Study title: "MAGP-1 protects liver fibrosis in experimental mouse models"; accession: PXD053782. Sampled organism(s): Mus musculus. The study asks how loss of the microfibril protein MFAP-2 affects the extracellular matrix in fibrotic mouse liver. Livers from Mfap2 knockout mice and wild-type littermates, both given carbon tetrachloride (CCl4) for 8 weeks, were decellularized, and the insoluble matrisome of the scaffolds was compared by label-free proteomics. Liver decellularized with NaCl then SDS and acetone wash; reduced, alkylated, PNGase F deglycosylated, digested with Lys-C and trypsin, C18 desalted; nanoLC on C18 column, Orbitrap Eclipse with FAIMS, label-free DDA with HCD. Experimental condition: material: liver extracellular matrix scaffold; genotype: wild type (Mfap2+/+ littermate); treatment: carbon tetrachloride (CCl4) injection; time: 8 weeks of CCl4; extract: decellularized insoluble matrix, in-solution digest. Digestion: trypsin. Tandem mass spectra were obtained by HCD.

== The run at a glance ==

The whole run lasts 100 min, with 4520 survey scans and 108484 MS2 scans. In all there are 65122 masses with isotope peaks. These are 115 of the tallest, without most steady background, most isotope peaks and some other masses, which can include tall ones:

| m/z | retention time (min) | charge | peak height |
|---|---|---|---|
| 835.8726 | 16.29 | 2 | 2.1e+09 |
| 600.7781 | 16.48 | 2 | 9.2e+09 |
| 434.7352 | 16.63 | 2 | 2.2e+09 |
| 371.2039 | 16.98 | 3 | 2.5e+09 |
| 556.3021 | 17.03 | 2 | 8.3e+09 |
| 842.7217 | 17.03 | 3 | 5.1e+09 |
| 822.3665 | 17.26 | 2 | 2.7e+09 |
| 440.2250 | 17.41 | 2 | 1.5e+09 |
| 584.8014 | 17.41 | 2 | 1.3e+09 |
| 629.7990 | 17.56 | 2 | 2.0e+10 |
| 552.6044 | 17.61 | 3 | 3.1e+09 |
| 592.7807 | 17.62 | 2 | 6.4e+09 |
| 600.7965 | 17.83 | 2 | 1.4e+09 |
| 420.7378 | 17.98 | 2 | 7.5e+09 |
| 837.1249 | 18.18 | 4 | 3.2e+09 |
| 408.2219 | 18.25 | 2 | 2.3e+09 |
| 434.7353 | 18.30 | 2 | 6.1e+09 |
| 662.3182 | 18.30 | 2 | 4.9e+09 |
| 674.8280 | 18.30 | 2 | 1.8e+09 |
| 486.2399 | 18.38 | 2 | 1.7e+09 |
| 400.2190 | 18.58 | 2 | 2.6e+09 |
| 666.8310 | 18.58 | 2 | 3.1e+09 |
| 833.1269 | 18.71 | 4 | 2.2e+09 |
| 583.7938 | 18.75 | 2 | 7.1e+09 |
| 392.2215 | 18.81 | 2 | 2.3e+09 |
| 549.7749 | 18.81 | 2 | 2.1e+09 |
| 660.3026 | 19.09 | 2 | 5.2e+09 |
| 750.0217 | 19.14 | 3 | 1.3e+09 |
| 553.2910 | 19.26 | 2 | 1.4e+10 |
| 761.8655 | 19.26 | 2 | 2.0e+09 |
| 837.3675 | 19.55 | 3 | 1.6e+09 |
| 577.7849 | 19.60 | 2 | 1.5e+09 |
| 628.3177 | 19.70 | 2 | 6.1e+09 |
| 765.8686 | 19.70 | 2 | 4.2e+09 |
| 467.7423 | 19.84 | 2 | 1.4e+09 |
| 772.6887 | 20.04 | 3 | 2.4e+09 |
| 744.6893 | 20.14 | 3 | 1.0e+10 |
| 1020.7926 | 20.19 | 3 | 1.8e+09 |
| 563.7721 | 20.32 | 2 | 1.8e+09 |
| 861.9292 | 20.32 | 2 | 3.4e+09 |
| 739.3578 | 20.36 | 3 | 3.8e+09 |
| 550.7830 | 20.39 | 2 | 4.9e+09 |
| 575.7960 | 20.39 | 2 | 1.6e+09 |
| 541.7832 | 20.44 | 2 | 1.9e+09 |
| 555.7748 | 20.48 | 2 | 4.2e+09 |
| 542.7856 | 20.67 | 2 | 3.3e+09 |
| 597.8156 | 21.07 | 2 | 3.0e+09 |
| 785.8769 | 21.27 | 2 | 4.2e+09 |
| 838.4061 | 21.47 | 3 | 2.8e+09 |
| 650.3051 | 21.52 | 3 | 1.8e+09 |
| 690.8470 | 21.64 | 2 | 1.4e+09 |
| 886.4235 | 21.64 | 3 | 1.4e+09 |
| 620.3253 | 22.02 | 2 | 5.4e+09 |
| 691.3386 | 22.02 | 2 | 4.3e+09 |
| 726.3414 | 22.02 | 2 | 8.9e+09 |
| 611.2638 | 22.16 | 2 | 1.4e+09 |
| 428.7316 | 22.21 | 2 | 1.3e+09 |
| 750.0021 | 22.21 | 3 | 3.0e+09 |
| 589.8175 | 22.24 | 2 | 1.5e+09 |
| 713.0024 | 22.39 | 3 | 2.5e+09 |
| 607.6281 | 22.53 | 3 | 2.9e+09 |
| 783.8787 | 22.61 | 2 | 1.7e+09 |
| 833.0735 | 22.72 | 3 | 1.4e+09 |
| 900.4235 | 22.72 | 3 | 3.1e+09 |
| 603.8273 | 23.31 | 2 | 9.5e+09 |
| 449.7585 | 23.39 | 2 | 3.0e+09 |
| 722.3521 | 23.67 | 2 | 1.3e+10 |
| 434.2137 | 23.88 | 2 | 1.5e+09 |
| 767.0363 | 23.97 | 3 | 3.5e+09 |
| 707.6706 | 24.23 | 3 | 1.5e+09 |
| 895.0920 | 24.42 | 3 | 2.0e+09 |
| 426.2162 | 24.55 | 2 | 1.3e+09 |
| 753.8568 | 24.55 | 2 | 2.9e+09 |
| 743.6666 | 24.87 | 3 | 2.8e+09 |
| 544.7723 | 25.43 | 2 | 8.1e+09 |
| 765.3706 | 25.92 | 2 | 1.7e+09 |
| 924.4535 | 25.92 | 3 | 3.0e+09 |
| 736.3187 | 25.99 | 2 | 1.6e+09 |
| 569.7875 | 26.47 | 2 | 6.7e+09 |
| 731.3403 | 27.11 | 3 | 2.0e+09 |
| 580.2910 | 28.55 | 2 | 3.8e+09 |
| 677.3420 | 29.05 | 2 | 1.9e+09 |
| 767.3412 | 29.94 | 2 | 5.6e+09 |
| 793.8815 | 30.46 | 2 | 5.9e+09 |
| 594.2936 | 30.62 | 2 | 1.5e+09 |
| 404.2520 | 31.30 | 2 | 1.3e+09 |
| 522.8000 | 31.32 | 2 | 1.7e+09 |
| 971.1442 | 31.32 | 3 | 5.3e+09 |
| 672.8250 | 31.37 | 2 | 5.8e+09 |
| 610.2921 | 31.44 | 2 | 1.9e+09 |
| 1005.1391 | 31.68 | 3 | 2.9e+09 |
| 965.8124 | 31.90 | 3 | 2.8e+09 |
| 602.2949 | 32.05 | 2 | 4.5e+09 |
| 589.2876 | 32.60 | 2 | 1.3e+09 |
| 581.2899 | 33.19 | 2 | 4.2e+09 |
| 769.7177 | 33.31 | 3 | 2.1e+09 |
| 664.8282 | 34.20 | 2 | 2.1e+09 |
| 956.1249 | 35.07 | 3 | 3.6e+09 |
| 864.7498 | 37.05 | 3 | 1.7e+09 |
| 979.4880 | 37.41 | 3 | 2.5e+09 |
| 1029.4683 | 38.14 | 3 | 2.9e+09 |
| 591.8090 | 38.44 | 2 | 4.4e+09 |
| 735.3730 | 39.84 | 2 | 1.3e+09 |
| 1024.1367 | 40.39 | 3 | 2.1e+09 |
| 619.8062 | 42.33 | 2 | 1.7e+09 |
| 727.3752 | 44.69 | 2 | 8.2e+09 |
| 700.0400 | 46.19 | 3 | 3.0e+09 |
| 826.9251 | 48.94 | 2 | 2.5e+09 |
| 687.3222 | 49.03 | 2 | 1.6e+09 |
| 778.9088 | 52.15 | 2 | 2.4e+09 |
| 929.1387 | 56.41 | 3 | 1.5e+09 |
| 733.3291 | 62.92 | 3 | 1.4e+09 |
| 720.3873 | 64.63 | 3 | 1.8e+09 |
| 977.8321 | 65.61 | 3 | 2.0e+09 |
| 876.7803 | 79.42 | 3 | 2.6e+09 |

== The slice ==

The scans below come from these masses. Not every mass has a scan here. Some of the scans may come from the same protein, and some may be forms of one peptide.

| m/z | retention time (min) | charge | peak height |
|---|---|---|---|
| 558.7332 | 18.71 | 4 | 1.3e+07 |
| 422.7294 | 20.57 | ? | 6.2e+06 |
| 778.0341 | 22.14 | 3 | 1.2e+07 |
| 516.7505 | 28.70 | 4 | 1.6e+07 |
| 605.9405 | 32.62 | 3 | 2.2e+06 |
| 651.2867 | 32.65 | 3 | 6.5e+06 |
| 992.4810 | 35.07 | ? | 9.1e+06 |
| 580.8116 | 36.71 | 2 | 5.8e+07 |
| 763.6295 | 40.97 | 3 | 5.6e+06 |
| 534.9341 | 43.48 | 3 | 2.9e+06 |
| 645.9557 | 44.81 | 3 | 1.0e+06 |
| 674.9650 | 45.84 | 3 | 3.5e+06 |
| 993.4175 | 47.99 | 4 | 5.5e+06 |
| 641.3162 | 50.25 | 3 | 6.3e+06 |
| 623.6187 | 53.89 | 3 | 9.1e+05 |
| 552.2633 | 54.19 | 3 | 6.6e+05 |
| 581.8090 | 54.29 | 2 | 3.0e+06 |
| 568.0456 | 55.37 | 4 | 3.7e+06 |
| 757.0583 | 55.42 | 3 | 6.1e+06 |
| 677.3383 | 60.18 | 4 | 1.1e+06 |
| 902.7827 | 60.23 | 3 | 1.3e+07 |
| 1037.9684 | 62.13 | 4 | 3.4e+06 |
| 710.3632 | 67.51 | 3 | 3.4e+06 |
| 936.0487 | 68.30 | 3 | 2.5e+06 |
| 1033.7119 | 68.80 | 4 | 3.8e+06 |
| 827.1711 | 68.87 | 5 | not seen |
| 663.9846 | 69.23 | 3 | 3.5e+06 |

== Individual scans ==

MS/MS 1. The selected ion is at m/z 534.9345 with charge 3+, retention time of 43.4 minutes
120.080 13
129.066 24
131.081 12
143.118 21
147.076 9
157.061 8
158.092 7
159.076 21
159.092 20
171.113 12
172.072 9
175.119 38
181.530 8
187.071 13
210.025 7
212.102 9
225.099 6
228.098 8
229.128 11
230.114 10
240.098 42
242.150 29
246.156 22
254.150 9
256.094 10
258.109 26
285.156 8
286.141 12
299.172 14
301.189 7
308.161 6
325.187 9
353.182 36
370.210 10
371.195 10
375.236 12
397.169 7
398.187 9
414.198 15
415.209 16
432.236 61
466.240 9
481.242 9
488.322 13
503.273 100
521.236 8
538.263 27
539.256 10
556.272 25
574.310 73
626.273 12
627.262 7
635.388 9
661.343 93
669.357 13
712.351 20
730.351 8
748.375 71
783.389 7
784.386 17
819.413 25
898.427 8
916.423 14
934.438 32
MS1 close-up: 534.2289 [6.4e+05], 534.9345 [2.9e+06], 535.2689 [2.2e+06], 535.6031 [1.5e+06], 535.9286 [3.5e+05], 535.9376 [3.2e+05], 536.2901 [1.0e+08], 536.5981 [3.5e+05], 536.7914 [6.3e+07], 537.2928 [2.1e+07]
Ion assignments:
* 175.12 = y1
* 246.16 = y2
* 432.24 = y3
* 503.27 = y4
* 574.31 = y5
* 661.34 = y6
* 748.38 = y7
* 819.41 = y8
* 934.44 = y9
* 258.11 = b2
* 371.20 = b3
* 556.27 = b5
* 669.36 = b6
* 784.39 = b7
* 158.09 = y1-NH3
* 229.13 = y2-NH3
* 415.21 = y3-NH3
* 916.42 = y9-H2O
* 240.10 = b2-H2O
* 353.18 = b3-H2O
* 481.24 = b4-H2O
* 538.26 = b5-H2O
* 230.11 = a2
* 131.08 = AS-CO internal
* 143.12 = GI-CO internal
* 159.08 = AS internal
* 171.11 = GI internal
* 187.07 = N[+0.9840]A internal
* 242.15 = QL internal
* 286.14 = GIN[+0.9840] internal
* 299.17 = LQG internal
* 370.21 = QLQ internal
* 414.20 = QGIN[+0.9840] internal
* 159.09 = imm W
Match: EQLQGIN[+0.9840]ASSAAWAR (firm)
From: Laminin subunit alpha-5 (Lama5, Q61001)

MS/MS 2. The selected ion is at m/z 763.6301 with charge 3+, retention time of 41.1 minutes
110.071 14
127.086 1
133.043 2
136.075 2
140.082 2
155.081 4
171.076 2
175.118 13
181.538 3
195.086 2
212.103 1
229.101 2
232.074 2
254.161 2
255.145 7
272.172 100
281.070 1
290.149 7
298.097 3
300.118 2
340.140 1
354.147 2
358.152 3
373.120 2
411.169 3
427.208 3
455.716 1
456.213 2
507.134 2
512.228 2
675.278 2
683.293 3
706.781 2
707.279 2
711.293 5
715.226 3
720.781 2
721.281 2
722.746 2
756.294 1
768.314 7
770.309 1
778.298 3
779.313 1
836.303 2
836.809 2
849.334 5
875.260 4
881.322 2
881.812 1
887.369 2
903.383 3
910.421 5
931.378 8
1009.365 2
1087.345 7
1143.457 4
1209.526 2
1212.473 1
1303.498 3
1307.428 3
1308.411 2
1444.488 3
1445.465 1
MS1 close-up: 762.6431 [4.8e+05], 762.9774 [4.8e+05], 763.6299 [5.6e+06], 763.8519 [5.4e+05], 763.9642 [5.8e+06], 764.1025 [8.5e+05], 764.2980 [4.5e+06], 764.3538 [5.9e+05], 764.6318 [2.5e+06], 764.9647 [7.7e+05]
Ion assignments:
* 175.12 = y1
* 272.17 = y2
* 778.30 = y6
* 849.33 = y7
* 354.15 = b3
* 411.17 = b4
* 711.29 = b6
* 768.31 = b7
* 931.38 = b8
* 1143.46 = b10
* 1303.50 = b11
* 720.78 = b12^2
* 756.29 = b13^2
* 836.30 = b14^2
* 1009.37 = b17^2
* 254.16 = y2-H2O
* 255.15 = y2-NH3
* 229.10 = a2
* 683.29 = a6
* 903.38 = a8
* 127.09 = PG-CO internal
* 155.08 = PG internal
* 195.09 = HG internal
* 232.07 = AC[+57.0215] internal
* 298.10 = C[+57.0215]H internal
* 358.15 = GYH internal
* 373.12 = PDC[+57.0215] internal
* 507.13 = C[+57.0215]AC[+57.0215]D internal
* 512.23 = PGYHG internal
* 110.07 = imm H
* 133.04 = imm C(cam)
* 136.08 = imm Y
* 721.28 = b12^2 13C
* 836.81 = b14^2 13C
Match: C[+39.9949]LPGYHGYPDC[+57.0215]HAC[+57.0215]AC[+57.0215]DPR (fair)
From: Laminin subunit alpha-5 (Lama5, Q61001), if the peptide is right

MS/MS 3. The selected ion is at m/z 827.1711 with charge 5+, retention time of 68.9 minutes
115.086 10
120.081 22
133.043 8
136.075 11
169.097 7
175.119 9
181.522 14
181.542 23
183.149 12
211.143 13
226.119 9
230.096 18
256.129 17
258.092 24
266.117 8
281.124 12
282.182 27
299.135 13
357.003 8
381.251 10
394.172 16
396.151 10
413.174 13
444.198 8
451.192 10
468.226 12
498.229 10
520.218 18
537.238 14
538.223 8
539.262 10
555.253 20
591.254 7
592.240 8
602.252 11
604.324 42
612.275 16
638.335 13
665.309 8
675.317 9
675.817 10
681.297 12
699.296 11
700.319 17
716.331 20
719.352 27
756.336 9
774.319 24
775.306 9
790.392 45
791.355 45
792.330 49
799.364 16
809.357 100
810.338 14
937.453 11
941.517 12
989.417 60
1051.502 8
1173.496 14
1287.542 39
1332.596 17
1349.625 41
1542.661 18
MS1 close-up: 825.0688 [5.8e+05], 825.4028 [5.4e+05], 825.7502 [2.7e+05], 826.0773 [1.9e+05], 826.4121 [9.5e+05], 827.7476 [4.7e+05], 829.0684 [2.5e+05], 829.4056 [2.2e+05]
Ion assignments:
* 175.12 = y1
* 604.32 = y5
* 719.35 = y6
* 790.39 = y7
* 937.45 = y8
* 1051.50 = y9
* 1349.63 = y12
* 675.32 = y12^2
* 700.32 = b6
* 989.42 = b9
* 1173.50 = b11
* 1287.54 = b12
* 1542.66 = b15
* 1332.60 = y12-NH3
* 716.33 = y13-NH3^2
* 256.13 = PAS internal
* 281.12 = PSN-H2O internal
* 282.18 = PLA internal
* 299.14 = PSN internal
* 381.25 = PLAV internal
* 468.23 = PC[+57.0215]PL internal
* 539.26 = PC[+57.0215]PLA internal
* 638.34 = PC[+57.0215]PLAV internal
* 120.08 = imm F
* 133.04 = imm C(cam)
* 675.82 = y12^2 13C
Match: C[+39.9949]RPGFVSSDPSNPASPC[+57.0215]VSC[+57.0215]PC[+57.0215]PLAVPSNNFADGC[+57.0215]VLR (speculative)
From: Laminin subunit alpha-5 (Lama5, Q61001), if the peptide is right

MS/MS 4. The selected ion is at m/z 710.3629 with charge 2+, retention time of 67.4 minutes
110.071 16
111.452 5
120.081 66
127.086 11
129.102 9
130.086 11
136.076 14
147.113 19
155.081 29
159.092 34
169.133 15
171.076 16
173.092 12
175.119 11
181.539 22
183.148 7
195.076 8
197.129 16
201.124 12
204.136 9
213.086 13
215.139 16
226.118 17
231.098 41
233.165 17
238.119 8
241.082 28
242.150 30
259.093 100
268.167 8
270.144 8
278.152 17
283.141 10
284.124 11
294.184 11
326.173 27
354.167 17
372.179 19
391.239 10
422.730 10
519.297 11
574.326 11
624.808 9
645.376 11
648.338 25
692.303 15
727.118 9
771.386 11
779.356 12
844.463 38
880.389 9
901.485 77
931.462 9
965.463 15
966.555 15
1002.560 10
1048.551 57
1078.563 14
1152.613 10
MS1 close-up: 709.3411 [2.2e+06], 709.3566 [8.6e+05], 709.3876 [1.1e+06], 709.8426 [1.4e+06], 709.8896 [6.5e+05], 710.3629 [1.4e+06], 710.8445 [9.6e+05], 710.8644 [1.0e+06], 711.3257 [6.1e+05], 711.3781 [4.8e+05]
Ion assignments:
* 147.11 = y1
* 278.15 = y2
* 391.24 = y3
* 519.30 = y4
* 648.34 = y5
* 844.46 = y7
* 422.73 = y7^2
* 901.49 = y8
* 1048.55 = y9
* 259.09 = b2
* 372.18 = b3
* 129.10 = y1-H2O
* 130.09 = y1-NH3
* 241.08 = b2-H2O
* 354.17 = b3-H2O
* 231.10 = a2
* 127.09 = GP-CO internal
* 155.08 = GP internal
* 169.13 = PV-CO internal
* 197.13 = PV internal
* 242.15 = QI internal
* 326.17 = PVQ[+0.9840] internal
* 120.08 = imm F
Match: EEIFGPVQ[+0.9840]QIMK (good)
From: Aldehyde dehydrogenase 1A1 (Aldh1a1, P24549) (or a close relative)

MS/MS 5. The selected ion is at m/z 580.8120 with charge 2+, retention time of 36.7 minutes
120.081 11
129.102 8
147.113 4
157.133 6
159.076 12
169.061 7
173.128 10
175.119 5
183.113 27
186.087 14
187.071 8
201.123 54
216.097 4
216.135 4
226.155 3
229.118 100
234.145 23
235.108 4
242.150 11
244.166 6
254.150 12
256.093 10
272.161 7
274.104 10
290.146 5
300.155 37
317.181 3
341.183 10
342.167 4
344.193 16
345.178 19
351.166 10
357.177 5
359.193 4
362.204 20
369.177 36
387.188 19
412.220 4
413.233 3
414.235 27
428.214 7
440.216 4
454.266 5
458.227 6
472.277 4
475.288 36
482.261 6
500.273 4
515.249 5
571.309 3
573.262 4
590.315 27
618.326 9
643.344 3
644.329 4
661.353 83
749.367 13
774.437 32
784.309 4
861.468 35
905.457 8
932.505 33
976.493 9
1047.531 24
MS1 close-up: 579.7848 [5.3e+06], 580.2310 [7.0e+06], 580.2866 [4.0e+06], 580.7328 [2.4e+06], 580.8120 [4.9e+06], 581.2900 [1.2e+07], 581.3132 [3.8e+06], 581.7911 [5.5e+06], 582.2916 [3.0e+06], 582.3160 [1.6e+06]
Ion assignments:
* 147.11 = y1
* 234.15 = y2
* 362.20 = y3
* 475.29 = y4
* 590.32 = y5
* 661.35 = y6
* 774.44 = y7
* 861.47 = y8
* 932.51 = y9
* 1047.53 = y10
* 229.12 = b2
* 300.16 = b3
* 387.19 = b4
* 500.27 = b5
* 571.31 = b6
* 129.10 = y1-H2O
* 216.14 = y2-H2O
* 344.19 = y3-H2O
* 345.18 = y3-NH3
* 643.34 = y6-H2O
* 644.33 = y6-NH3
* 369.18 = b4-H2O
* 482.26 = b5-H2O
* 201.12 = a2
* 272.16 = a3
* 359.19 = a4
* 472.28 = a5
* 159.08 = AS internal
* 187.07 = N[+0.9840]A internal
* 216.10 = QS internal
* 242.15 = LQ internal
* 256.09 = N[+0.9840]AS-H2O internal
* 274.10 = N[+0.9840]AS internal
* 357.18 = DLQ internal
* 428.21 = ADLQ internal
Match: LN[+0.9840]ASIADLQSK (firm)
From: Laminin subunit alpha-5 (Lama5, Q61001)

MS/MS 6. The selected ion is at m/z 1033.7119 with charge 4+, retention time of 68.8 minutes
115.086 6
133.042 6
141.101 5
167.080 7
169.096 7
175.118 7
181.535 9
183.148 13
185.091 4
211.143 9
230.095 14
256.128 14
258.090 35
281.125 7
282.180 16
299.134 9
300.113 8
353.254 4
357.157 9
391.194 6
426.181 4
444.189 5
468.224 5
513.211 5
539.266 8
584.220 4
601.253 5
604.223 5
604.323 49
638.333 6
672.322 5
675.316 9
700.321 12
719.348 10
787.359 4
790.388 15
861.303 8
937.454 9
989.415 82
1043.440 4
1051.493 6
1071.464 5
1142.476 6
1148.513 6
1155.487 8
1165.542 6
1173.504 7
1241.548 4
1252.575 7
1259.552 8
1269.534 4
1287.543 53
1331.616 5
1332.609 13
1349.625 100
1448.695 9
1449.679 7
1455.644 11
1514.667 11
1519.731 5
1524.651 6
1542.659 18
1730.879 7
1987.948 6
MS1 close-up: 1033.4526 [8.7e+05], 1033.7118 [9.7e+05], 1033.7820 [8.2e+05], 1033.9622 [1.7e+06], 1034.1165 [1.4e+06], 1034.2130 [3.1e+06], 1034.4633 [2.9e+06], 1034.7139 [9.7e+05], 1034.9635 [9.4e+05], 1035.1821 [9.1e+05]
Ion assignments:
* 175.12 = y1
* 604.32 = y5
* 719.35 = y6
* 790.39 = y7
* 937.45 = y8
* 1051.49 = y9
* 1165.54 = y10
* 1252.58 = y11
* 1349.63 = y12
* 675.32 = y12^2
* 1448.70 = y13
* 1519.73 = y14
* 300.11 = b2
* 601.25 = b5
* 700.32 = b6
* 787.36 = b7
* 989.42 = b9
* 1173.50 = b11
* 1287.54 = b12
* 1455.64 = b14
* 1542.66 = b15
* 1148.51 = y10-NH3
* 1331.62 = y12-H2O
* 1332.61 = y12-NH3
* 1514.67 = y28-H2O^2
* 1155.49 = b11-H2O
* 1269.53 = b12-H2O
* 1524.65 = b15-H2O
* 1259.55 = a12
* 141.10 = PA-CO internal
* 167.08 = PS-H2O internal
* 169.10 = PA internal
* 183.15 = PL-CO internal
* 185.09 = PS internal
* 211.14 = PL internal
* 230.10 = PC[+57.0215]-CO internal
* 256.13 = PAS internal
* 258.09 = PC[+57.0215] internal
* 281.13 = PSN-H2O internal
* 282.18 = PLA internal
* 299.13 = PSN internal
* 357.16 = PC[+57.0215]V internal
* 391.19 = GFVS internal
* 444.19 = SPC[+57.0215]V internal
* 468.22 = PC[+57.0215]PL internal
* 513.21 = PASPC[+57.0215] internal
* 539.27 = PC[+57.0215]PLA internal
* 604.22 = PC[+57.0215]VSC[+57.0215] internal
* 638.33 = PC[+57.0215]PLAV internal
* 133.04 = imm C(cam)
Match: C[+39.9949]RPGFVSSDPSNPASPC[+57.0215]VSC[+57.0215]PC[+57.0215]PLAVPSNNFADGC[+57.0215]VLR (fair)
From: Laminin subunit alpha-5 (Lama5, Q61001), if the peptide is right

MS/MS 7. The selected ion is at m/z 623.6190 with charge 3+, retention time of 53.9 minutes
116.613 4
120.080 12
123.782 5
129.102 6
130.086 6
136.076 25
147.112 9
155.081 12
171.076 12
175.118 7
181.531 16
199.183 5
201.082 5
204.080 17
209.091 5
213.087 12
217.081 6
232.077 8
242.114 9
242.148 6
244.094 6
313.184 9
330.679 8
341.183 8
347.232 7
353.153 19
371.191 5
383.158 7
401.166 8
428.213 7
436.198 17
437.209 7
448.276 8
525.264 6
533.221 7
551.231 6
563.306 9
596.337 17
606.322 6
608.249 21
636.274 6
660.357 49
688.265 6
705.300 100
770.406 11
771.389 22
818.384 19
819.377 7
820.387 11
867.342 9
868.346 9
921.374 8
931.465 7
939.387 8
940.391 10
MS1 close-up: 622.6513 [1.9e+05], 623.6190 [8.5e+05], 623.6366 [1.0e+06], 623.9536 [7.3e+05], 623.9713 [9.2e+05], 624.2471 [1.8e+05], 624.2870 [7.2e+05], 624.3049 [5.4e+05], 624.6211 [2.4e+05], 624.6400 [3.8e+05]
Ion assignments:
* 175.12 = y1
* 436.20 = y3
* 551.23 = y4
* 608.25 = y5
* 705.30 = y6
* 353.15 = y6^2
* 818.38 = y7
* 931.47 = y8
* 819.38 = y15^2
* 232.08 = b2
* 533.22 = b5
* 867.34 = b8
* 688.27 = y6-NH3
* 921.37 = b9-NH3
* 204.08 = a2
* 155.08 = PG internal
* 636.27 = PGFYGN internal
* 120.08 = imm F
* 136.08 = imm Y
* 868.35 = b8 13C
Match: C[+57.0215]APGFYGNALLPGN[+0.9840]C[+57.0215]TR (firm)
From: Laminin subunit alpha-5 (Lama5, Q61001)

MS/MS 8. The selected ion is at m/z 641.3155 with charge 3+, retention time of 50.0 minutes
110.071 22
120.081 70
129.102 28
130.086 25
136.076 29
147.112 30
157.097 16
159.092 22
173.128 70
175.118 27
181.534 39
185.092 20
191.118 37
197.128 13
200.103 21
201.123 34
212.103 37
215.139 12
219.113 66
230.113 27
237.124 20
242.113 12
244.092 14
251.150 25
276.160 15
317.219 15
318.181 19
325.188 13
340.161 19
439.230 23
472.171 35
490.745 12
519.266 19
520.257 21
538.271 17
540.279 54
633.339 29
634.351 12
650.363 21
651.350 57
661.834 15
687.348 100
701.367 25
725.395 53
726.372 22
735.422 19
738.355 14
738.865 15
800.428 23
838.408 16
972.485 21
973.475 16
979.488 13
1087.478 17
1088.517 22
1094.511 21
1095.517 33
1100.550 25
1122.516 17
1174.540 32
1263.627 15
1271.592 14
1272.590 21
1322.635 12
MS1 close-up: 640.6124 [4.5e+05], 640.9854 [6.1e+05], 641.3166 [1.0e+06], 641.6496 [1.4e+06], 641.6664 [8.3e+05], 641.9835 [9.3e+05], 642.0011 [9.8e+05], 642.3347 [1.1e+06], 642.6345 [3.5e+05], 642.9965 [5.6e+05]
Ion assignments:
* 175.12 = y1
* 439.23 = y3
* 540.28 = y4
* 687.35 = y5
* 800.43 = y6
* 972.49 = y8
* 1174.54 = y10
* 1271.59 = y11
* 251.15 = b2
* 219.11 = b4^2
* 538.27 = b5
* 651.35 = b6
* 1122.52 = b11
* 520.26 = b5-H2O
* 633.34 = b6-H2O
* 1094.51 = a11
* 472.17 = PSDGD internal
* 110.07 = imm H
* 120.08 = imm F
* 136.08 = imm Y
* 1272.59 = y11 13C
Match: IHGQ[+0.9840]TIPSDGDIFTYTR (good)
From: Aldehyde dehydrogenase 1A1 (Aldh1a1, P24549)

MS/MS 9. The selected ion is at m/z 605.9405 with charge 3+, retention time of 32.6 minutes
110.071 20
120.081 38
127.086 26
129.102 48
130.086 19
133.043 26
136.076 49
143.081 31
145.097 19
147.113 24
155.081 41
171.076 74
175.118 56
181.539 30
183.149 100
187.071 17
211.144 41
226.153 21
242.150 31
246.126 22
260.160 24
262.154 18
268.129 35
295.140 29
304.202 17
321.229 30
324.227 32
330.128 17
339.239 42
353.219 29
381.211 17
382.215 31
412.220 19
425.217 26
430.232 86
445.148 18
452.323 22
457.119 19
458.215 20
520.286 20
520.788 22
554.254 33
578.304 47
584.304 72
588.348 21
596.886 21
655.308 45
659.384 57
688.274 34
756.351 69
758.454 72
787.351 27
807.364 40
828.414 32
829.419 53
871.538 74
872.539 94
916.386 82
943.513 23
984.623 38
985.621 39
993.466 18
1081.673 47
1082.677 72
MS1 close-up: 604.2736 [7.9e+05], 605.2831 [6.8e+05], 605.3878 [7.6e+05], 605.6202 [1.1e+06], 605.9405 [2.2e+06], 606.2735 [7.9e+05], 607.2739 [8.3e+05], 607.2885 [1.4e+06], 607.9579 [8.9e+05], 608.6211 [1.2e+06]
Ion assignments:
* 175.12 = y1
* 262.15 = y2
* 425.22 = y3
* 554.25 = y4
* 655.31 = y5
* 756.35 = y6
* 916.39 = y7
* 688.27 = b6
* 787.35 = b7
* 133.04 = imm C(cam)
* 136.08 = imm Y
Match: ITQDDDVIC[+57.0215]TTEYSR (firm)
From: Laminin subunit alpha-5 (Lama5, Q61001)
Probably mixed in: KPILVATAVAAR/2 at m/z 605.39, with b2 226.15, b3 339.24, b4 452.32, y6 588.35, y7 659.38, y8 758.45, y9 871.54, y10 984.62, y11 1081.67

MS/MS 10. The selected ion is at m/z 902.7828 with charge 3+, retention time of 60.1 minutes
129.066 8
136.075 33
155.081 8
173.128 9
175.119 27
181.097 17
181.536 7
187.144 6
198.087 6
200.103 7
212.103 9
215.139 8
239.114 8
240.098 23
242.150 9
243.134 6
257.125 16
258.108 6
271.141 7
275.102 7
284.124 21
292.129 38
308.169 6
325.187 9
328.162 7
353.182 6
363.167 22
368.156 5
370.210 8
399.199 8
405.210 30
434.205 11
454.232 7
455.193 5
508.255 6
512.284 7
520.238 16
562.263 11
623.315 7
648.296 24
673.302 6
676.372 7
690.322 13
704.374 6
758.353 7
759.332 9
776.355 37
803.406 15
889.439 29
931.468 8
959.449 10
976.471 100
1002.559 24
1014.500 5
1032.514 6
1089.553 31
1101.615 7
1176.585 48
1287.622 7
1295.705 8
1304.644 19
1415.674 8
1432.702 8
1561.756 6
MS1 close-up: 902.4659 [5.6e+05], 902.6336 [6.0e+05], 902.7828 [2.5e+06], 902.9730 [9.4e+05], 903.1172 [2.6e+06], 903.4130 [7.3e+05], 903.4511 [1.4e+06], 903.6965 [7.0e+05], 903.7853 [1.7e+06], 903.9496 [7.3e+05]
Ion assignments:
* 175.12 = y1
* 405.21 = y3
* 520.24 = y4
* 648.30 = y5
* 776.36 = y6
* 889.44 = y7
* 976.47 = y8
* 1089.55 = y9
* 1176.59 = y10
* 1304.64 = y11
* 1432.70 = y12
* 1561.76 = y13
* 292.13 = b2
* 363.17 = b3
* 434.21 = b4
* 562.26 = b5
* 690.32 = b6
* 803.41 = b7
* 931.47 = b8
* 1032.51 = b9
* 759.33 = y6-NH3
* 959.45 = y8-NH3
* 1287.62 = y11-NH3
* 1415.67 = y12-NH3
* 275.10 = b2-NH3
* 673.30 = b6-NH3
* 1014.50 = b9-H2O
* 187.14 = TL-CO internal
* 200.10 = QA internal
* 215.14 = TL internal
* 240.10 = EQ-H2O internal
* 242.15 = QL internal
* 243.13 = LE internal
* 257.13 = QQ internal
* 258.11 = EQ internal
* 271.14 = QAA internal
* 328.16 = AQQ internal
* 370.21 = QQL internal
* 399.20 = QAAQ internal
* 136.08 = imm Y
Match: YQAAQQLQTLEQQSISLQQDTER (firm)
From: Laminin subunit alpha-5 (Lama5, Q61001)

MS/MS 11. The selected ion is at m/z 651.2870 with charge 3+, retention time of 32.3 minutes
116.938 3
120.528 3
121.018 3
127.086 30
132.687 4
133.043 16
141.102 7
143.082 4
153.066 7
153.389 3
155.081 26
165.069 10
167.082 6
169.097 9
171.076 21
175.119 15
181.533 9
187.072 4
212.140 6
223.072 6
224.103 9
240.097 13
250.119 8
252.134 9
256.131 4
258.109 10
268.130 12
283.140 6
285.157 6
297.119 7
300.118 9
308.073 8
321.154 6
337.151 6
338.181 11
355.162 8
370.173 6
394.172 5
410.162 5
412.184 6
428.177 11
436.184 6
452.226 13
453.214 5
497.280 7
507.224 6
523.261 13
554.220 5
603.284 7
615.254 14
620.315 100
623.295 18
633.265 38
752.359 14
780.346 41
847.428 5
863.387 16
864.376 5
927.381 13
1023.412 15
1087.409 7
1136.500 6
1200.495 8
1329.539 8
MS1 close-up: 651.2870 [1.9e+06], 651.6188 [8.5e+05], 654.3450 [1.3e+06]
Ion assignments:
* 175.12 = y1
* 338.18 = y2
* 452.23 = y3
* 523.26 = y4
* 620.32 = y5
* 780.35 = y6
* 927.38 = y7
* 1087.41 = y8
* 1200.50 = y9
* 1329.54 = y10
* 155.08 = b2
* 252.13 = b3
* 752.36 = b8
* 321.15 = y2-NH3
* 603.28 = y5-NH3
* 863.39 = y7-CH4SO
* 1023.41 = y8-CH4SO
* 1136.50 = y9-CH4SO
* 507.22 = b6-NH3
* 847.43 = b9-H2O
* 127.09 = a2
* 141.10 = PA-CO internal
* 169.10 = PA internal
* 256.13 = PAS internal
* 283.14 = PAN internal
* 308.07 = C[+57.0215]M[+15.9949] internal
* 370.17 = PASN internal
* 133.04 = imm C(cam)
Match: GPPASNVELC[+57.0215]M[+15.9949]C[+57.0215]PANYR (firm)
From: Laminin subunit alpha-5 (Lama5, Q61001)

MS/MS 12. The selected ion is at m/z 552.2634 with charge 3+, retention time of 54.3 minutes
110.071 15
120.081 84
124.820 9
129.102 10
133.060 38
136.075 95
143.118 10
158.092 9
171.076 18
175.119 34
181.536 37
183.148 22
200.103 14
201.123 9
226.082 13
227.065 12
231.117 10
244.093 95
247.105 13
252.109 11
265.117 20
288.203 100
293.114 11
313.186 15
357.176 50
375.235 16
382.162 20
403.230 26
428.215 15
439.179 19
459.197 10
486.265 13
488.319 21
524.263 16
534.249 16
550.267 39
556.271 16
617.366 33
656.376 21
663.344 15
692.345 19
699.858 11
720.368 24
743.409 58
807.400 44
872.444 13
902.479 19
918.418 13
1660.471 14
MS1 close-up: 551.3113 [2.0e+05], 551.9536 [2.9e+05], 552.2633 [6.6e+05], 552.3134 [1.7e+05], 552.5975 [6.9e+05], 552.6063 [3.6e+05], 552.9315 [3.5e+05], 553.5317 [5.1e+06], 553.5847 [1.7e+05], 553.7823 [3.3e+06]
Ion assignments:
* 175.12 = y1
* 288.20 = y2
* 403.23 = y3
* 550.27 = y4
* 663.34 = y5
* 720.37 = y6
* 807.40 = y7
* 244.09 = b2
* 357.18 = b3
* 428.22 = b4
* 556.27 = b5
* 158.09 = y1-NH3
* 486.27 = y4-CH4SO
* 656.38 = y6-CH4SO
* 743.41 = y7-CH4SO
* 872.44 = y8-CH4SO
* 918.42 = y8-H2O
* 226.08 = b2-H2O
* 227.07 = b2-NH3
* 200.10 = AQ internal
* 265.12 = YE-CO internal
* 293.11 = YE internal
* 313.19 = QLA internal
* 136.08 = imm Y
Match: DQLAQYESGLM[+15.9949]DLR (firm)
From: Laminin subunit alpha-5 (Lama5, Q61001)

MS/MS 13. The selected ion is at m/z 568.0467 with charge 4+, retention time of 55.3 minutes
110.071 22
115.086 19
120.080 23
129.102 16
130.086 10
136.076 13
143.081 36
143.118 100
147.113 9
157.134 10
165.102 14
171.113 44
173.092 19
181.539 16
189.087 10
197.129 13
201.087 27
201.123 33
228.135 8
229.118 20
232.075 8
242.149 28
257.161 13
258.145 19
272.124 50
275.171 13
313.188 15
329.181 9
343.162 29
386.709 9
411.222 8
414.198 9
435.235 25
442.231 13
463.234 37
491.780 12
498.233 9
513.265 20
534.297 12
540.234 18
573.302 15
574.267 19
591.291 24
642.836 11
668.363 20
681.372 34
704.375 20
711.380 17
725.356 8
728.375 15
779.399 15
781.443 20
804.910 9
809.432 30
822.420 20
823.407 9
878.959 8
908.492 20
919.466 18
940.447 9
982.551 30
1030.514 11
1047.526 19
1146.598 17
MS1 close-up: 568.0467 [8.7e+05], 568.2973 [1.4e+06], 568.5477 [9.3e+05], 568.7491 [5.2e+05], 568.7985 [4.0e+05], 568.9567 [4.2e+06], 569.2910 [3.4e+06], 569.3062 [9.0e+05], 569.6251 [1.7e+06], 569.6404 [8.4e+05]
Ion assignments:
* 147.11 = y1
* 275.17 = y2
* 463.23 = y4
* 591.29 = y5
* 704.38 = y6
* 919.47 = y8
* 1047.53 = y9
* 1146.60 = y10
* 728.38 = y13^2
* 822.42 = y15^2
* 878.96 = y16^2
* 171.11 = b2
* 242.15 = b3
* 313.19 = b4
* 442.23 = b5
* 513.27 = b6
* 129.10 = y1-H2O
* 130.09 = y1-NH3
* 257.16 = y2-H2O
* 258.15 = y2-NH3
* 574.27 = y5-NH3
* 1030.51 = y9-NH3
* 143.12 = a2
* 115.09 = AA-CO internal
* 143.08 = AA internal
* 173.09 = TA internal
* 189.09 = ST internal
* 201.09 = AE internal
* 201.12 = LS internal
* 228.14 = VQ internal
* 272.12 = AAE internal
* 329.18 = SQL internal
* 343.16 = AAEA internal
* 110.07 = imm H
Match: AVAAEALSTATHVQSQLQGMQK (firm)
From: Laminin subunit alpha-5 (Lama5, Q61001)

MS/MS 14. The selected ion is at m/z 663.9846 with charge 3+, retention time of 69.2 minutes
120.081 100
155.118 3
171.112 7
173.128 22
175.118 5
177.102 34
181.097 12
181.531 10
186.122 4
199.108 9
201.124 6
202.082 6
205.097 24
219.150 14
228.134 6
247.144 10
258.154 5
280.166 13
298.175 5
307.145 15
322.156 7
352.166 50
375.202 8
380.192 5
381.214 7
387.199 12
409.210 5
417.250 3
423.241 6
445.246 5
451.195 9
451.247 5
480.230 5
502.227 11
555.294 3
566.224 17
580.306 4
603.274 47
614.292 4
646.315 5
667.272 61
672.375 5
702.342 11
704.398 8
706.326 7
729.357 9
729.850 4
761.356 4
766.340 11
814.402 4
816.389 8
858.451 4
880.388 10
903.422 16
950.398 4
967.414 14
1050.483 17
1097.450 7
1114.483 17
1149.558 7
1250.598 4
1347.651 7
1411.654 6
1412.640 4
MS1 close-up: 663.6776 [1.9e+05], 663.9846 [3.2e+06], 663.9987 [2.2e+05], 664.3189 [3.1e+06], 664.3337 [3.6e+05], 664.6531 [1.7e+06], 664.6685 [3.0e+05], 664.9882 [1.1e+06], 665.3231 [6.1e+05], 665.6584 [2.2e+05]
Ion assignments:
* 175.12 = y1
* 322.16 = y2
* 451.20 = y3
* 566.22 = y4
* 667.27 = y5
* 766.34 = y6
* 880.39 = y7
* 967.41 = y8
* 1114.48 = y9
* 1411.65 = y12
* 706.33 = y12^2
* 205.10 = b2
* 352.17 = b3
* 258.15 = y2-CH4SO
* 387.20 = y3-CH4SO
* 502.23 = y4-CH4SO
* 603.27 = y5-CH4SO
* 702.34 = y6-CH4SO
* 816.39 = y7-CH4SO
* 903.42 = y8-CH4SO
* 1050.48 = y9-CH4SO
* 1097.45 = y9-NH3
* 1149.56 = y10-CH4SO
* 1250.60 = y11-CH4SO
* 1347.65 = y12-CH4SO
* 761.36 = y13-H2O^2
* 858.45 = b8-H2O
* 177.10 = a2
* 171.11 = PT-CO internal
* 173.13 = TV-CO internal
* 181.10 = PT-H2O internal
* 199.11 = PT internal
* 201.12 = TV internal
* 202.08 = SN internal
* 219.15 = FV-CO internal
* 228.13 = VQ internal
* 247.14 = FV internal
* 280.17 = PTV-H2O internal
* 298.18 = PTV internal
* 375.20 = FVQ internal
* 445.25 = PTVF internal
* 646.32 = PTVFSN internal
* 120.08 = imm F
Match: GFFVQPTVFSNVTDEM[+15.9949]R (firm)
From: Aldehyde dehydrogenase 1A1 (Aldh1a1, P24549) (or a close relative)

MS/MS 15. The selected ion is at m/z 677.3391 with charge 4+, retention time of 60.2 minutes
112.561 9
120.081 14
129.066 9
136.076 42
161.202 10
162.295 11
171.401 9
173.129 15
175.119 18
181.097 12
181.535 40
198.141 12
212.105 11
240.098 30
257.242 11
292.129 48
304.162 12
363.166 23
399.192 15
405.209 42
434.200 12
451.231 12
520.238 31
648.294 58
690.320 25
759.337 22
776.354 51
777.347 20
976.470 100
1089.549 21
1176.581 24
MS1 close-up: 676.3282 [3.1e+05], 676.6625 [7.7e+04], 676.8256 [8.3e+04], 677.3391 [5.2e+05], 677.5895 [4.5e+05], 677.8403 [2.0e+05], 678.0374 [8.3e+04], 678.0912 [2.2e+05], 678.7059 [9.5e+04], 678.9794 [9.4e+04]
Same neutral mass as scan 10, in a different charge state and at about the same time. Shared peaks include that scan's y1, y3, y4, y5, y6, y8, y9 and y10.
Ion assignments:
* 175.12 = y1
* 304.16 = y2
* 405.21 = y3
* 520.24 = y4
* 648.29 = y5
* 776.35 = y6
* 976.47 = y8
* 1089.55 = y9
* 1176.58 = y10
* 292.13 = b2
* 363.17 = b3
* 434.20 = b4
* 690.32 = b6
* 136.08 = imm Y
Match: YQAAQQLQTLEQQSISLQQDTER (firm)
From: Laminin subunit alpha-5 (Lama5, Q61001)

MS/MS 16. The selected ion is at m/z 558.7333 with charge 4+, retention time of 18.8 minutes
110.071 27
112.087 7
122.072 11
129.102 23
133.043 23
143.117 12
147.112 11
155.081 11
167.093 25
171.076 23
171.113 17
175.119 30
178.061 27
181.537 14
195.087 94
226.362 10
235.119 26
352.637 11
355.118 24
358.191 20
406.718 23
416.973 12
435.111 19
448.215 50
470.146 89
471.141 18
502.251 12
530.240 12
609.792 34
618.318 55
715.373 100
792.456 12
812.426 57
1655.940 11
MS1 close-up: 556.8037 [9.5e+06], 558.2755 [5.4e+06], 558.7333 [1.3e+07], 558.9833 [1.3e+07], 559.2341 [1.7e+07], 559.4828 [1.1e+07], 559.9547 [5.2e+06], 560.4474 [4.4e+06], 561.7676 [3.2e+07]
Ion assignments:
* 175.12 = y1
* 448.22 = y4
* 618.32 = y6
* 715.37 = y7
* 358.19 = y7^2
* 812.43 = y8
* 406.72 = y8^2
* 195.09 = b2
* 355.12 = b3
* 178.06 = b3^2
* 470.15 = b4
* 167.09 = a2
* 143.12 = GL-CO internal
* 155.08 = PG internal
* 171.11 = GL internal
* 235.12 = PH internal
* 110.07 = imm H
* 112.09 = imm R-NH3
* 133.04 = imm C(cam)
Match: GHC[+57.0215]DPHTGHC[+57.0215]TC[+57.0215]PPGLSGER (good)
From: Laminin subunit alpha-5 (Lama5, Q61001)

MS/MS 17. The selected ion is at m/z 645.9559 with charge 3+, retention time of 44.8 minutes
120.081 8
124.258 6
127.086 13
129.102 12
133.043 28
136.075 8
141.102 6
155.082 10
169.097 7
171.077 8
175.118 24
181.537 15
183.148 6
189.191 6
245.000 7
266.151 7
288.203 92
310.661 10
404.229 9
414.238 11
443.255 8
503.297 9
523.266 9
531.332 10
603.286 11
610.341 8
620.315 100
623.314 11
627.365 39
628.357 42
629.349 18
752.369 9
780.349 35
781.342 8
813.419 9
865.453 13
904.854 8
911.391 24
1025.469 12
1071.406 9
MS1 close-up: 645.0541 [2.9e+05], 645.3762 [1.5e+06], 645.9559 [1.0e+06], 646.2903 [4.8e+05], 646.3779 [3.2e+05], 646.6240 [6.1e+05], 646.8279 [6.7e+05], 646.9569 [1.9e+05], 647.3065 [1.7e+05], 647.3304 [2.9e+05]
Compared with scan 11, the neutral mass is about 15.99 Da lighter. The peaks in common include that scan's b2, b8, y1, y4, y5 and y6. Moved by the same mass: scan 11's y7 to 911.39, y8 to 1071.41.
Ion assignments:
* 175.12 = y1
* 523.27 = y4
* 620.32 = y5
* 310.66 = y5^2
* 780.35 = y6
* 911.39 = y7
* 1071.41 = y8
* 155.08 = b2
* 623.31 = b7
* 752.37 = b8
* 865.45 = b9
* 1025.47 = b10
* 603.29 = y5-NH3
* 127.09 = a2
* 141.10 = PA-CO internal
* 169.10 = PA internal
* 266.15 = PPA internal
* 133.04 = imm C(cam)
* 136.08 = imm Y
Match: GPPASNVELC[+57.0215]MC[+57.0215]PANYR (firm)
From: Laminin subunit alpha-5 (Lama5, Q61001)

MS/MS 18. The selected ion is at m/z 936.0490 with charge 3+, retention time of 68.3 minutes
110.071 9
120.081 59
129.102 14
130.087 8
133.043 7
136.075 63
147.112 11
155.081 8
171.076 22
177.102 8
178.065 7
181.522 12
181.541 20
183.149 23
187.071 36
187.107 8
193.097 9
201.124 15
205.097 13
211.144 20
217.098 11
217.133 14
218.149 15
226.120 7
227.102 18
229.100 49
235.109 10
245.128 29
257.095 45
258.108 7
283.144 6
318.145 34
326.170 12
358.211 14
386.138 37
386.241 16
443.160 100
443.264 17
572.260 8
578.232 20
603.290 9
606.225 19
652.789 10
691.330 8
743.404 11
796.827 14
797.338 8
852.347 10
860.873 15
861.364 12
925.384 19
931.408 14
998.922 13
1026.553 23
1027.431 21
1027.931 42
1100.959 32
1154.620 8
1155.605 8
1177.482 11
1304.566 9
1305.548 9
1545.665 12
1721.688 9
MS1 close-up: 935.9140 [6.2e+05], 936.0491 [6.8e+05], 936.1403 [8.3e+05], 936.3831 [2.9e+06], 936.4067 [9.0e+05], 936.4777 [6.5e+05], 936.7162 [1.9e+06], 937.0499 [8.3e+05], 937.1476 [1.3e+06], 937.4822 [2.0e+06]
Ion assignments:
* 147.11 = y1
* 218.15 = y2
* 386.24 = y4
* 443.26 = y5
* 603.29 = y6
* 931.41 = y9
* 1304.57 = y12
* 652.79 = y12^2
* 796.83 = y14^2
* 860.87 = y15^2
* 925.38 = y16^2
* 998.92 = y17^2
* 1027.43 = y18^2
* 1100.96 = y19^2
* 257.10 = b2
* 386.14 = b3
* 443.16 = b4
* 606.23 = b5
* 129.10 = y1-H2O
* 130.09 = y1-NH3
* 201.12 = y2-NH3
* 852.35 = y15-NH3^2
* 229.10 = a2
* 578.23 = a5
* 155.08 = GP internal
* 177.10 = FG-CO internal
* 187.07 = EG internal
* 205.10 = FG internal
* 226.12 = GPA internal
* 258.11 = EQ internal
* 120.08 = imm F
* 133.04 = imm C(cam)
* 136.08 = imm Y
* 1027.93 = y18^2 13C
Match: C[+39.9949]LEGYFGFEQC[+57.0215]QGC[+57.0215]RPC[+57.0215]AC[+57.0215]GPAAK (fair)
From: Laminin subunit alpha-5 (Lama5, Q61001), if the peptide is right

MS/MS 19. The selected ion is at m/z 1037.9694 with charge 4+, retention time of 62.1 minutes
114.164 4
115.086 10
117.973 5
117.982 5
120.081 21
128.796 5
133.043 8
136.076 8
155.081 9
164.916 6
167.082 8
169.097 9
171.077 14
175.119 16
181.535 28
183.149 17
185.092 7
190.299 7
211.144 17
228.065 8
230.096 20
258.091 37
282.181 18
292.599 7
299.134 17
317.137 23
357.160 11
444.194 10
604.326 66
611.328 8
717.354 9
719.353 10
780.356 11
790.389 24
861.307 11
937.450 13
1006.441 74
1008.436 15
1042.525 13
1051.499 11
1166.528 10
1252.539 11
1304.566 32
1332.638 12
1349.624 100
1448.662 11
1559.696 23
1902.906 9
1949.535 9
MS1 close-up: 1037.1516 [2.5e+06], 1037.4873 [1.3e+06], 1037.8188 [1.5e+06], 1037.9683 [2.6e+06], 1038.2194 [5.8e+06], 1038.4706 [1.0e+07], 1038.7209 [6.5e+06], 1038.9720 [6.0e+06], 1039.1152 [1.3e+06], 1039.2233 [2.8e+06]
Ion assignments:
* 175.12 = y1
* 604.33 = y5
* 719.35 = y6
* 790.39 = y7
* 937.45 = y8
* 1051.50 = y9
* 1349.62 = y12
* 317.14 = b2
* 717.35 = b6
* 1006.44 = b9
* 1304.57 = b12
* 1559.70 = b15
* 780.36 = b15^2
* 299.13 = b2-H2O
* 133.04 = a1
* 155.08 = PG internal
* 167.08 = PS-H2O internal
* 169.10 = PA internal
* 183.15 = PL-CO internal
* 185.09 = PS internal
* 211.14 = PL internal
* 230.10 = PC[+57.0215]-CO internal
* 258.09 = PC[+57.0215] internal
* 282.18 = PLA internal
* 357.16 = PC[+57.0215]V internal
* 444.19 = SPC[+57.0215]V internal
* 120.08 = imm F
Match: C[+57.0215]RPGFVSSDPSNPASPC[+57.0215]VSC[+57.0215]PC[+57.0215]PLAVPSNNFADGC[+57.0215]VLR (good)
From: Laminin subunit alpha-5 (Lama5, Q61001)

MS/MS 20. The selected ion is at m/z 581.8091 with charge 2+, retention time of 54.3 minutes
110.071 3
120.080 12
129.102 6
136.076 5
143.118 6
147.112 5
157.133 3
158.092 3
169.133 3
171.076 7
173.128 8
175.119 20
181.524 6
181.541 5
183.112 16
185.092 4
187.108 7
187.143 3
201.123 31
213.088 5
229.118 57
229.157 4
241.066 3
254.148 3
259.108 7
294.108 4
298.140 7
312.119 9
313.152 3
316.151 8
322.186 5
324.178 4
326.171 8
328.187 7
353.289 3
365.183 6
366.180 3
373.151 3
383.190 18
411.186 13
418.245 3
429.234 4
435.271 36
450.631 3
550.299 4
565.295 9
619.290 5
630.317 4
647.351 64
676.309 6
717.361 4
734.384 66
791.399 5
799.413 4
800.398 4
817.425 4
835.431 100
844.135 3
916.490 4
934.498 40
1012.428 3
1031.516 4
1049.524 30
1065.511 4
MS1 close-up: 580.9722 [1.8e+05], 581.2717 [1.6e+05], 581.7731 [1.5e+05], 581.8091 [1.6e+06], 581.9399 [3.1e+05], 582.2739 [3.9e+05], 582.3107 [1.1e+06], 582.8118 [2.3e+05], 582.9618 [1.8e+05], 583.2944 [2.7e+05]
Ion assignments:
* 175.12 = y1
* 322.19 = y2
* 435.27 = y3
* 550.30 = y4
* 647.35 = y5
* 324.18 = y5^2
* 734.38 = y6
* 835.43 = y7
* 934.50 = y8
* 1049.52 = y9
* 229.12 = b2
* 328.19 = b3
* 429.23 = b4
* 158.09 = y1-NH3
* 418.25 = y3-NH3
* 717.36 = y6-NH3
* 817.43 = y7-H2O
* 916.49 = y8-H2O
* 1031.52 = y9-H2O
* 201.12 = a2
* 185.09 = SP internal
* 213.09 = PD internal
* 298.14 = N[+0.9840]VT-H2O internal
* 316.15 = N[+0.9840]VT internal
* 326.17 = PDL internal
* 120.08 = imm F
Match: LN[+0.9840]VTSPDLFR (firm)
From: Laminin subunit alpha-5 (Lama5, Q61001)

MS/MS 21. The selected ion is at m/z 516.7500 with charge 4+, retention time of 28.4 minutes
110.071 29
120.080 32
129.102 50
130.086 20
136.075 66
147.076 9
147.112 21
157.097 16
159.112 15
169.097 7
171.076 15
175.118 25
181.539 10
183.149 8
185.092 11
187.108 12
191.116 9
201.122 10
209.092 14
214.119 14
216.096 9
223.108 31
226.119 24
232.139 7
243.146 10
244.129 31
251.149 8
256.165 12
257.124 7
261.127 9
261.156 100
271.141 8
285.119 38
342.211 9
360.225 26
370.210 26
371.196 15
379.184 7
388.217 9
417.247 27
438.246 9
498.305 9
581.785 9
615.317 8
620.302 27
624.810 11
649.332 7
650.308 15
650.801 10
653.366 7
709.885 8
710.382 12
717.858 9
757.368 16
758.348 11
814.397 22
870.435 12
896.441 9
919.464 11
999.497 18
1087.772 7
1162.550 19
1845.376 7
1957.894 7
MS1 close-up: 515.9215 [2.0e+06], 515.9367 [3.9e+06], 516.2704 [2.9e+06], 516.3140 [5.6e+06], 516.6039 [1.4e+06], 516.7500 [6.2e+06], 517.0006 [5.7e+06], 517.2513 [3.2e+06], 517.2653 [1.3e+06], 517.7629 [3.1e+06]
Ion assignments:
* 175.12 = y1
* 620.30 = y5
* 757.37 = y6
* 379.18 = y6^2
* 870.44 = y7
* 999.50 = y8
* 1162.55 = y9
* 581.79 = y9^2
* 650.31 = y10^2
* 814.40 = y14^2
* 187.11 = b2
* 169.10 = b2-H2O
* 159.11 = a2
* 110.07 = imm H
* 136.08 = imm Y
Match: VSSYGGTLHYELHSETQR (firm)
From: Laminin subunit alpha-5 (Lama5, Q61001)

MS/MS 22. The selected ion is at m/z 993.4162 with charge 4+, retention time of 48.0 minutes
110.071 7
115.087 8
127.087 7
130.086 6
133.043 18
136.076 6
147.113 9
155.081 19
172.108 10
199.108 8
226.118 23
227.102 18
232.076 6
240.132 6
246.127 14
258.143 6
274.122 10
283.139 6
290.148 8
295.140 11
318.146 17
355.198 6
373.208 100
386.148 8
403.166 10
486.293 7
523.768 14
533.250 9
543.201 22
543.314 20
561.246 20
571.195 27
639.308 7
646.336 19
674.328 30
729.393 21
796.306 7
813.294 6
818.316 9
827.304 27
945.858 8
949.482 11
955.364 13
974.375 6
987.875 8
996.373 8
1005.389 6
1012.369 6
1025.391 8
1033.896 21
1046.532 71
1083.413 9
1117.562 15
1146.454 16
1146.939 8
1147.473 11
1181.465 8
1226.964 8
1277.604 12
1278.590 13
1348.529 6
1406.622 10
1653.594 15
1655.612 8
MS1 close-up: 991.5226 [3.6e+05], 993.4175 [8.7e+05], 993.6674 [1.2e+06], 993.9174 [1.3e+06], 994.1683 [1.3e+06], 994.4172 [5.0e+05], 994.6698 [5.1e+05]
Ion assignments:
* 147.11 = y1
* 373.21 = y3
* 486.29 = y4
* 543.31 = y5
* 729.39 = y6
* 949.48 = y8
* 1046.53 = y9
* 523.77 = y9^2
* 1117.56 = y10
* 1277.60 = y11
* 639.31 = y11^2
* 1406.62 = y12
* 571.20 = b5
* 796.31 = b7
* 1653.59 = b14
* 827.30 = b14^2
* 1005.39 = b18^2
* 1033.90 = b19^2
* 1146.45 = b21^2
* 130.09 = y1-NH3
* 258.14 = y2-H2O
* 355.20 = y3-H2O
* 945.86 = b17-H2O^2
* 996.37 = b18-H2O^2
* 1025.39 = b19-NH3^2
* 543.20 = a5
* 127.09 = PG-CO internal
* 155.08 = PG internal
* 199.11 = PE-CO internal
* 226.12 = PQ internal
* 227.10 = PE internal
* 232.08 = C[+57.0215]A internal
* 246.13 = C[+57.0215]L-CO internal
* 274.12 = C[+57.0215]L internal
* 283.14 = QPG internal
* 318.15 = PGY internal
* 386.15 = C[+57.0215]QP internal
* 403.17 = C[+57.0215]LE internal
* 561.25 = PGYWG internal
* 674.33 = PGYWGL internal
* 110.07 = imm H
* 133.04 = imm C(cam)
* 136.08 = imm Y
Match: GSEC[+57.0215]HPQSGQC[+57.0215]HC[+57.0215]QPGTTGPQC[+57.0215]LEC[+57.0215]APGYWGLPEK (good)
From: Laminin subunit alpha-5 (Lama5, Q61001)

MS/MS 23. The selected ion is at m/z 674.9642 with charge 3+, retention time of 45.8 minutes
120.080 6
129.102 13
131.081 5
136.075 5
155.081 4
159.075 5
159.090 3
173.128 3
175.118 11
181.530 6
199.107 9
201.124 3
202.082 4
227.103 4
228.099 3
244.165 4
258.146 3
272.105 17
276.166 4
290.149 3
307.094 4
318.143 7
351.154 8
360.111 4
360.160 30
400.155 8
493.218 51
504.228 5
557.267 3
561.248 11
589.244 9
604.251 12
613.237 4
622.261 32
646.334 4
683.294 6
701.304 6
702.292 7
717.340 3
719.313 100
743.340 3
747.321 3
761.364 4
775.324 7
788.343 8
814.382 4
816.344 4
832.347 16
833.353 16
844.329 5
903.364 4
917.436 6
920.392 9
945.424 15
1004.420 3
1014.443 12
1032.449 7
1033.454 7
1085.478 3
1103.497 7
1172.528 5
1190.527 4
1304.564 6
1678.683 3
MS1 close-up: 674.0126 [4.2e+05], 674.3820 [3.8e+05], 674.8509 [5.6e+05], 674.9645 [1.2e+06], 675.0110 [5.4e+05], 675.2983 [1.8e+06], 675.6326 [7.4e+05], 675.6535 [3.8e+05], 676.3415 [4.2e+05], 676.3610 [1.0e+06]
Ion assignments:
* 175.12 = y1
* 276.17 = y2
* 493.22 = y4
* 622.26 = y5
* 719.31 = y6
* 360.16 = y6^2
* 833.35 = y7
* 920.39 = y8
* 272.11 = b2
* 589.24 = b5
* 775.32 = b6
* 832.35 = b7
* 945.42 = b8
* 1032.45 = b9
* 1103.50 = b10
* 1190.53 = b11
* 1304.56 = b12
* 604.25 = y5-H2O
* 702.29 = y6-NH3
* 903.36 = y8-NH3
* 1014.44 = b9-H2O
* 1085.48 = b10-H2O
* 1172.53 = b11-H2O
* 561.25 = a5
* 917.44 = a8
* 131.08 = SA-CO internal
* 155.08 = PG internal
* 159.08 = SA internal
* 173.13 = LS-CO internal
* 199.11 = PE-CO internal
* 201.12 = LS internal
* 202.08 = SN internal
* 227.10 = PE internal
* 258.15 = GLS internal
* 318.14 = PGY internal
* 136.08 = imm Y
* 159.09 = imm W
* 1033.45 = b9 13C
Match: C[+39.9949]KPGYWGLSASNPEGC[+57.0215]TR (fair)
From: Laminin subunit alpha-5 (Lama5, Q61001), if the peptide is right

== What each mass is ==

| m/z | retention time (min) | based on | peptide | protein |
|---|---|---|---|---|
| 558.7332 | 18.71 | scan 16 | GHC[+57.0215]DPHTGHC[+57.0215]TC[+57.0215]PPGLSGER | Lama5 |
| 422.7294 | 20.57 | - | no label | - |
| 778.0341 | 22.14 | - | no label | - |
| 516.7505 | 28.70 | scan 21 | VSSYGGTLHYELHSETQR | Lama5 |
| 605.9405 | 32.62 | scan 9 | ITQDDDVIC[+57.0215]TTEYSR | Lama5 |
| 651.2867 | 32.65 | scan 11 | GPPASNVELC[+57.0215]M[+15.9949]C[+57.0215]PANYR | Lama5 |
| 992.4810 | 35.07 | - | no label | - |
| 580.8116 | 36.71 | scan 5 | LN[+0.9840]ASIADLQSK | Lama5 |
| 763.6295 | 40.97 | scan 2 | C[+39.9949]LPGYHGYPDC[+57.0215]HAC[+57.0215]AC[+57.0215]DPR (uncertain) | Lama5, if the peptide is right |
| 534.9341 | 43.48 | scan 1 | EQLQGIN[+0.9840]ASSAAWAR | Lama5 |
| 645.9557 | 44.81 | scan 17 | GPPASNVELC[+57.0215]MC[+57.0215]PANYR | Lama5 |
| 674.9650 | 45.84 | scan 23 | C[+39.9949]KPGYWGLSASNPEGC[+57.0215]TR (uncertain) | Lama5, if the peptide is right |
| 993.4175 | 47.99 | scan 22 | GSEC[+57.0215]HPQSGQC[+57.0215]HC[+57.0215]QPGTTGPQC[+57.0215]LEC[+57.0215]APGYWGLPEK | Lama5 |
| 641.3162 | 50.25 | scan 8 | IHGQ[+0.9840]TIPSDGDIFTYTR | Aldh1a1 |
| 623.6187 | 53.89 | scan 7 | C[+57.0215]APGFYGNALLPGN[+0.9840]C[+57.0215]TR | Lama5 |
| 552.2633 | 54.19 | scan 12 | DQLAQYESGLM[+15.9949]DLR | Lama5 |
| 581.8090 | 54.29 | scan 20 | LN[+0.9840]VTSPDLFR | Lama5 |
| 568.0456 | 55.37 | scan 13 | AVAAEALSTATHVQSQLQGMQK | Lama5 |
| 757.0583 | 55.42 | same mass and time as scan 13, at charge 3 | AVAAEALSTATHVQSQLQGMQK | Lama5 |
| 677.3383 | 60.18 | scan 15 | YQAAQQLQTLEQQSISLQQDTER | Lama5 |
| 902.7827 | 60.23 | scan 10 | YQAAQQLQTLEQQSISLQQDTER | Lama5 |
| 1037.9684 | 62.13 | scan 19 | C[+57.0215]RPGFVSSDPSNPASPC[+57.0215]VSC[+57.0215]PC[+57.0215]PLAVPSNNFADGC[+57.0215]VLR | Lama5 |
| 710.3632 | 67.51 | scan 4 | EEIFGPVQ[+0.9840]QIMK | Aldh1a1 (or a close relative) |
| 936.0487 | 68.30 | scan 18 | C[+39.9949]LEGYFGFEQC[+57.0215]QGC[+57.0215]RPC[+57.0215]AC[+57.0215]GPAAK (uncertain) | Lama5, if the peptide is right |
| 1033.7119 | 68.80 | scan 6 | C[+39.9949]RPGFVSSDPSNPASPC[+57.0215]VSC[+57.0215]PC[+57.0215]PLAVPSNNFADGC[+57.0215]VLR (uncertain) | Lama5, if the peptide is right |
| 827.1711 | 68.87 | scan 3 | C[+39.9949]RPGFVSSDPSNPASPC[+57.0215]VSC[+57.0215]PC[+57.0215]PLAVPSNNFADGC[+57.0215]VLR (only a guess) | Lama5, if the peptide is right |
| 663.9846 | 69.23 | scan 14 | GFFVQPTVFSNVTDEM[+15.9949]R | Aldh1a1 (or a close relative) |

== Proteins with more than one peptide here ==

- Scans 1, 5, 7, 9, 10, 11, 12, 13, 15, 16, 17, 19, 20, 21 and 22: 13 peptides of Laminin subunit alpha-5 (Lama5, Q61001). These scans cover residues 212-226, 925-934, 1706-1723, 1823-1839, 1896-1933, 2008-2024, 2080-2114, 2124-2143, 2192-2206, 2210-2220, 2229-2251, 2374-2387 and 2636-2657 of its 3718 residues. Scans 2, 3, 6, 18 and 23 may belong here too.
- Scans 4, 8 and 14: 3 peptides of Aldehyde dehydrogenase 1A1 (Aldh1a1, P24549). These scans cover residues 140-156, 379-395 and 399-410 of its 501 residues. 2 of the peptides could also come from a close relative.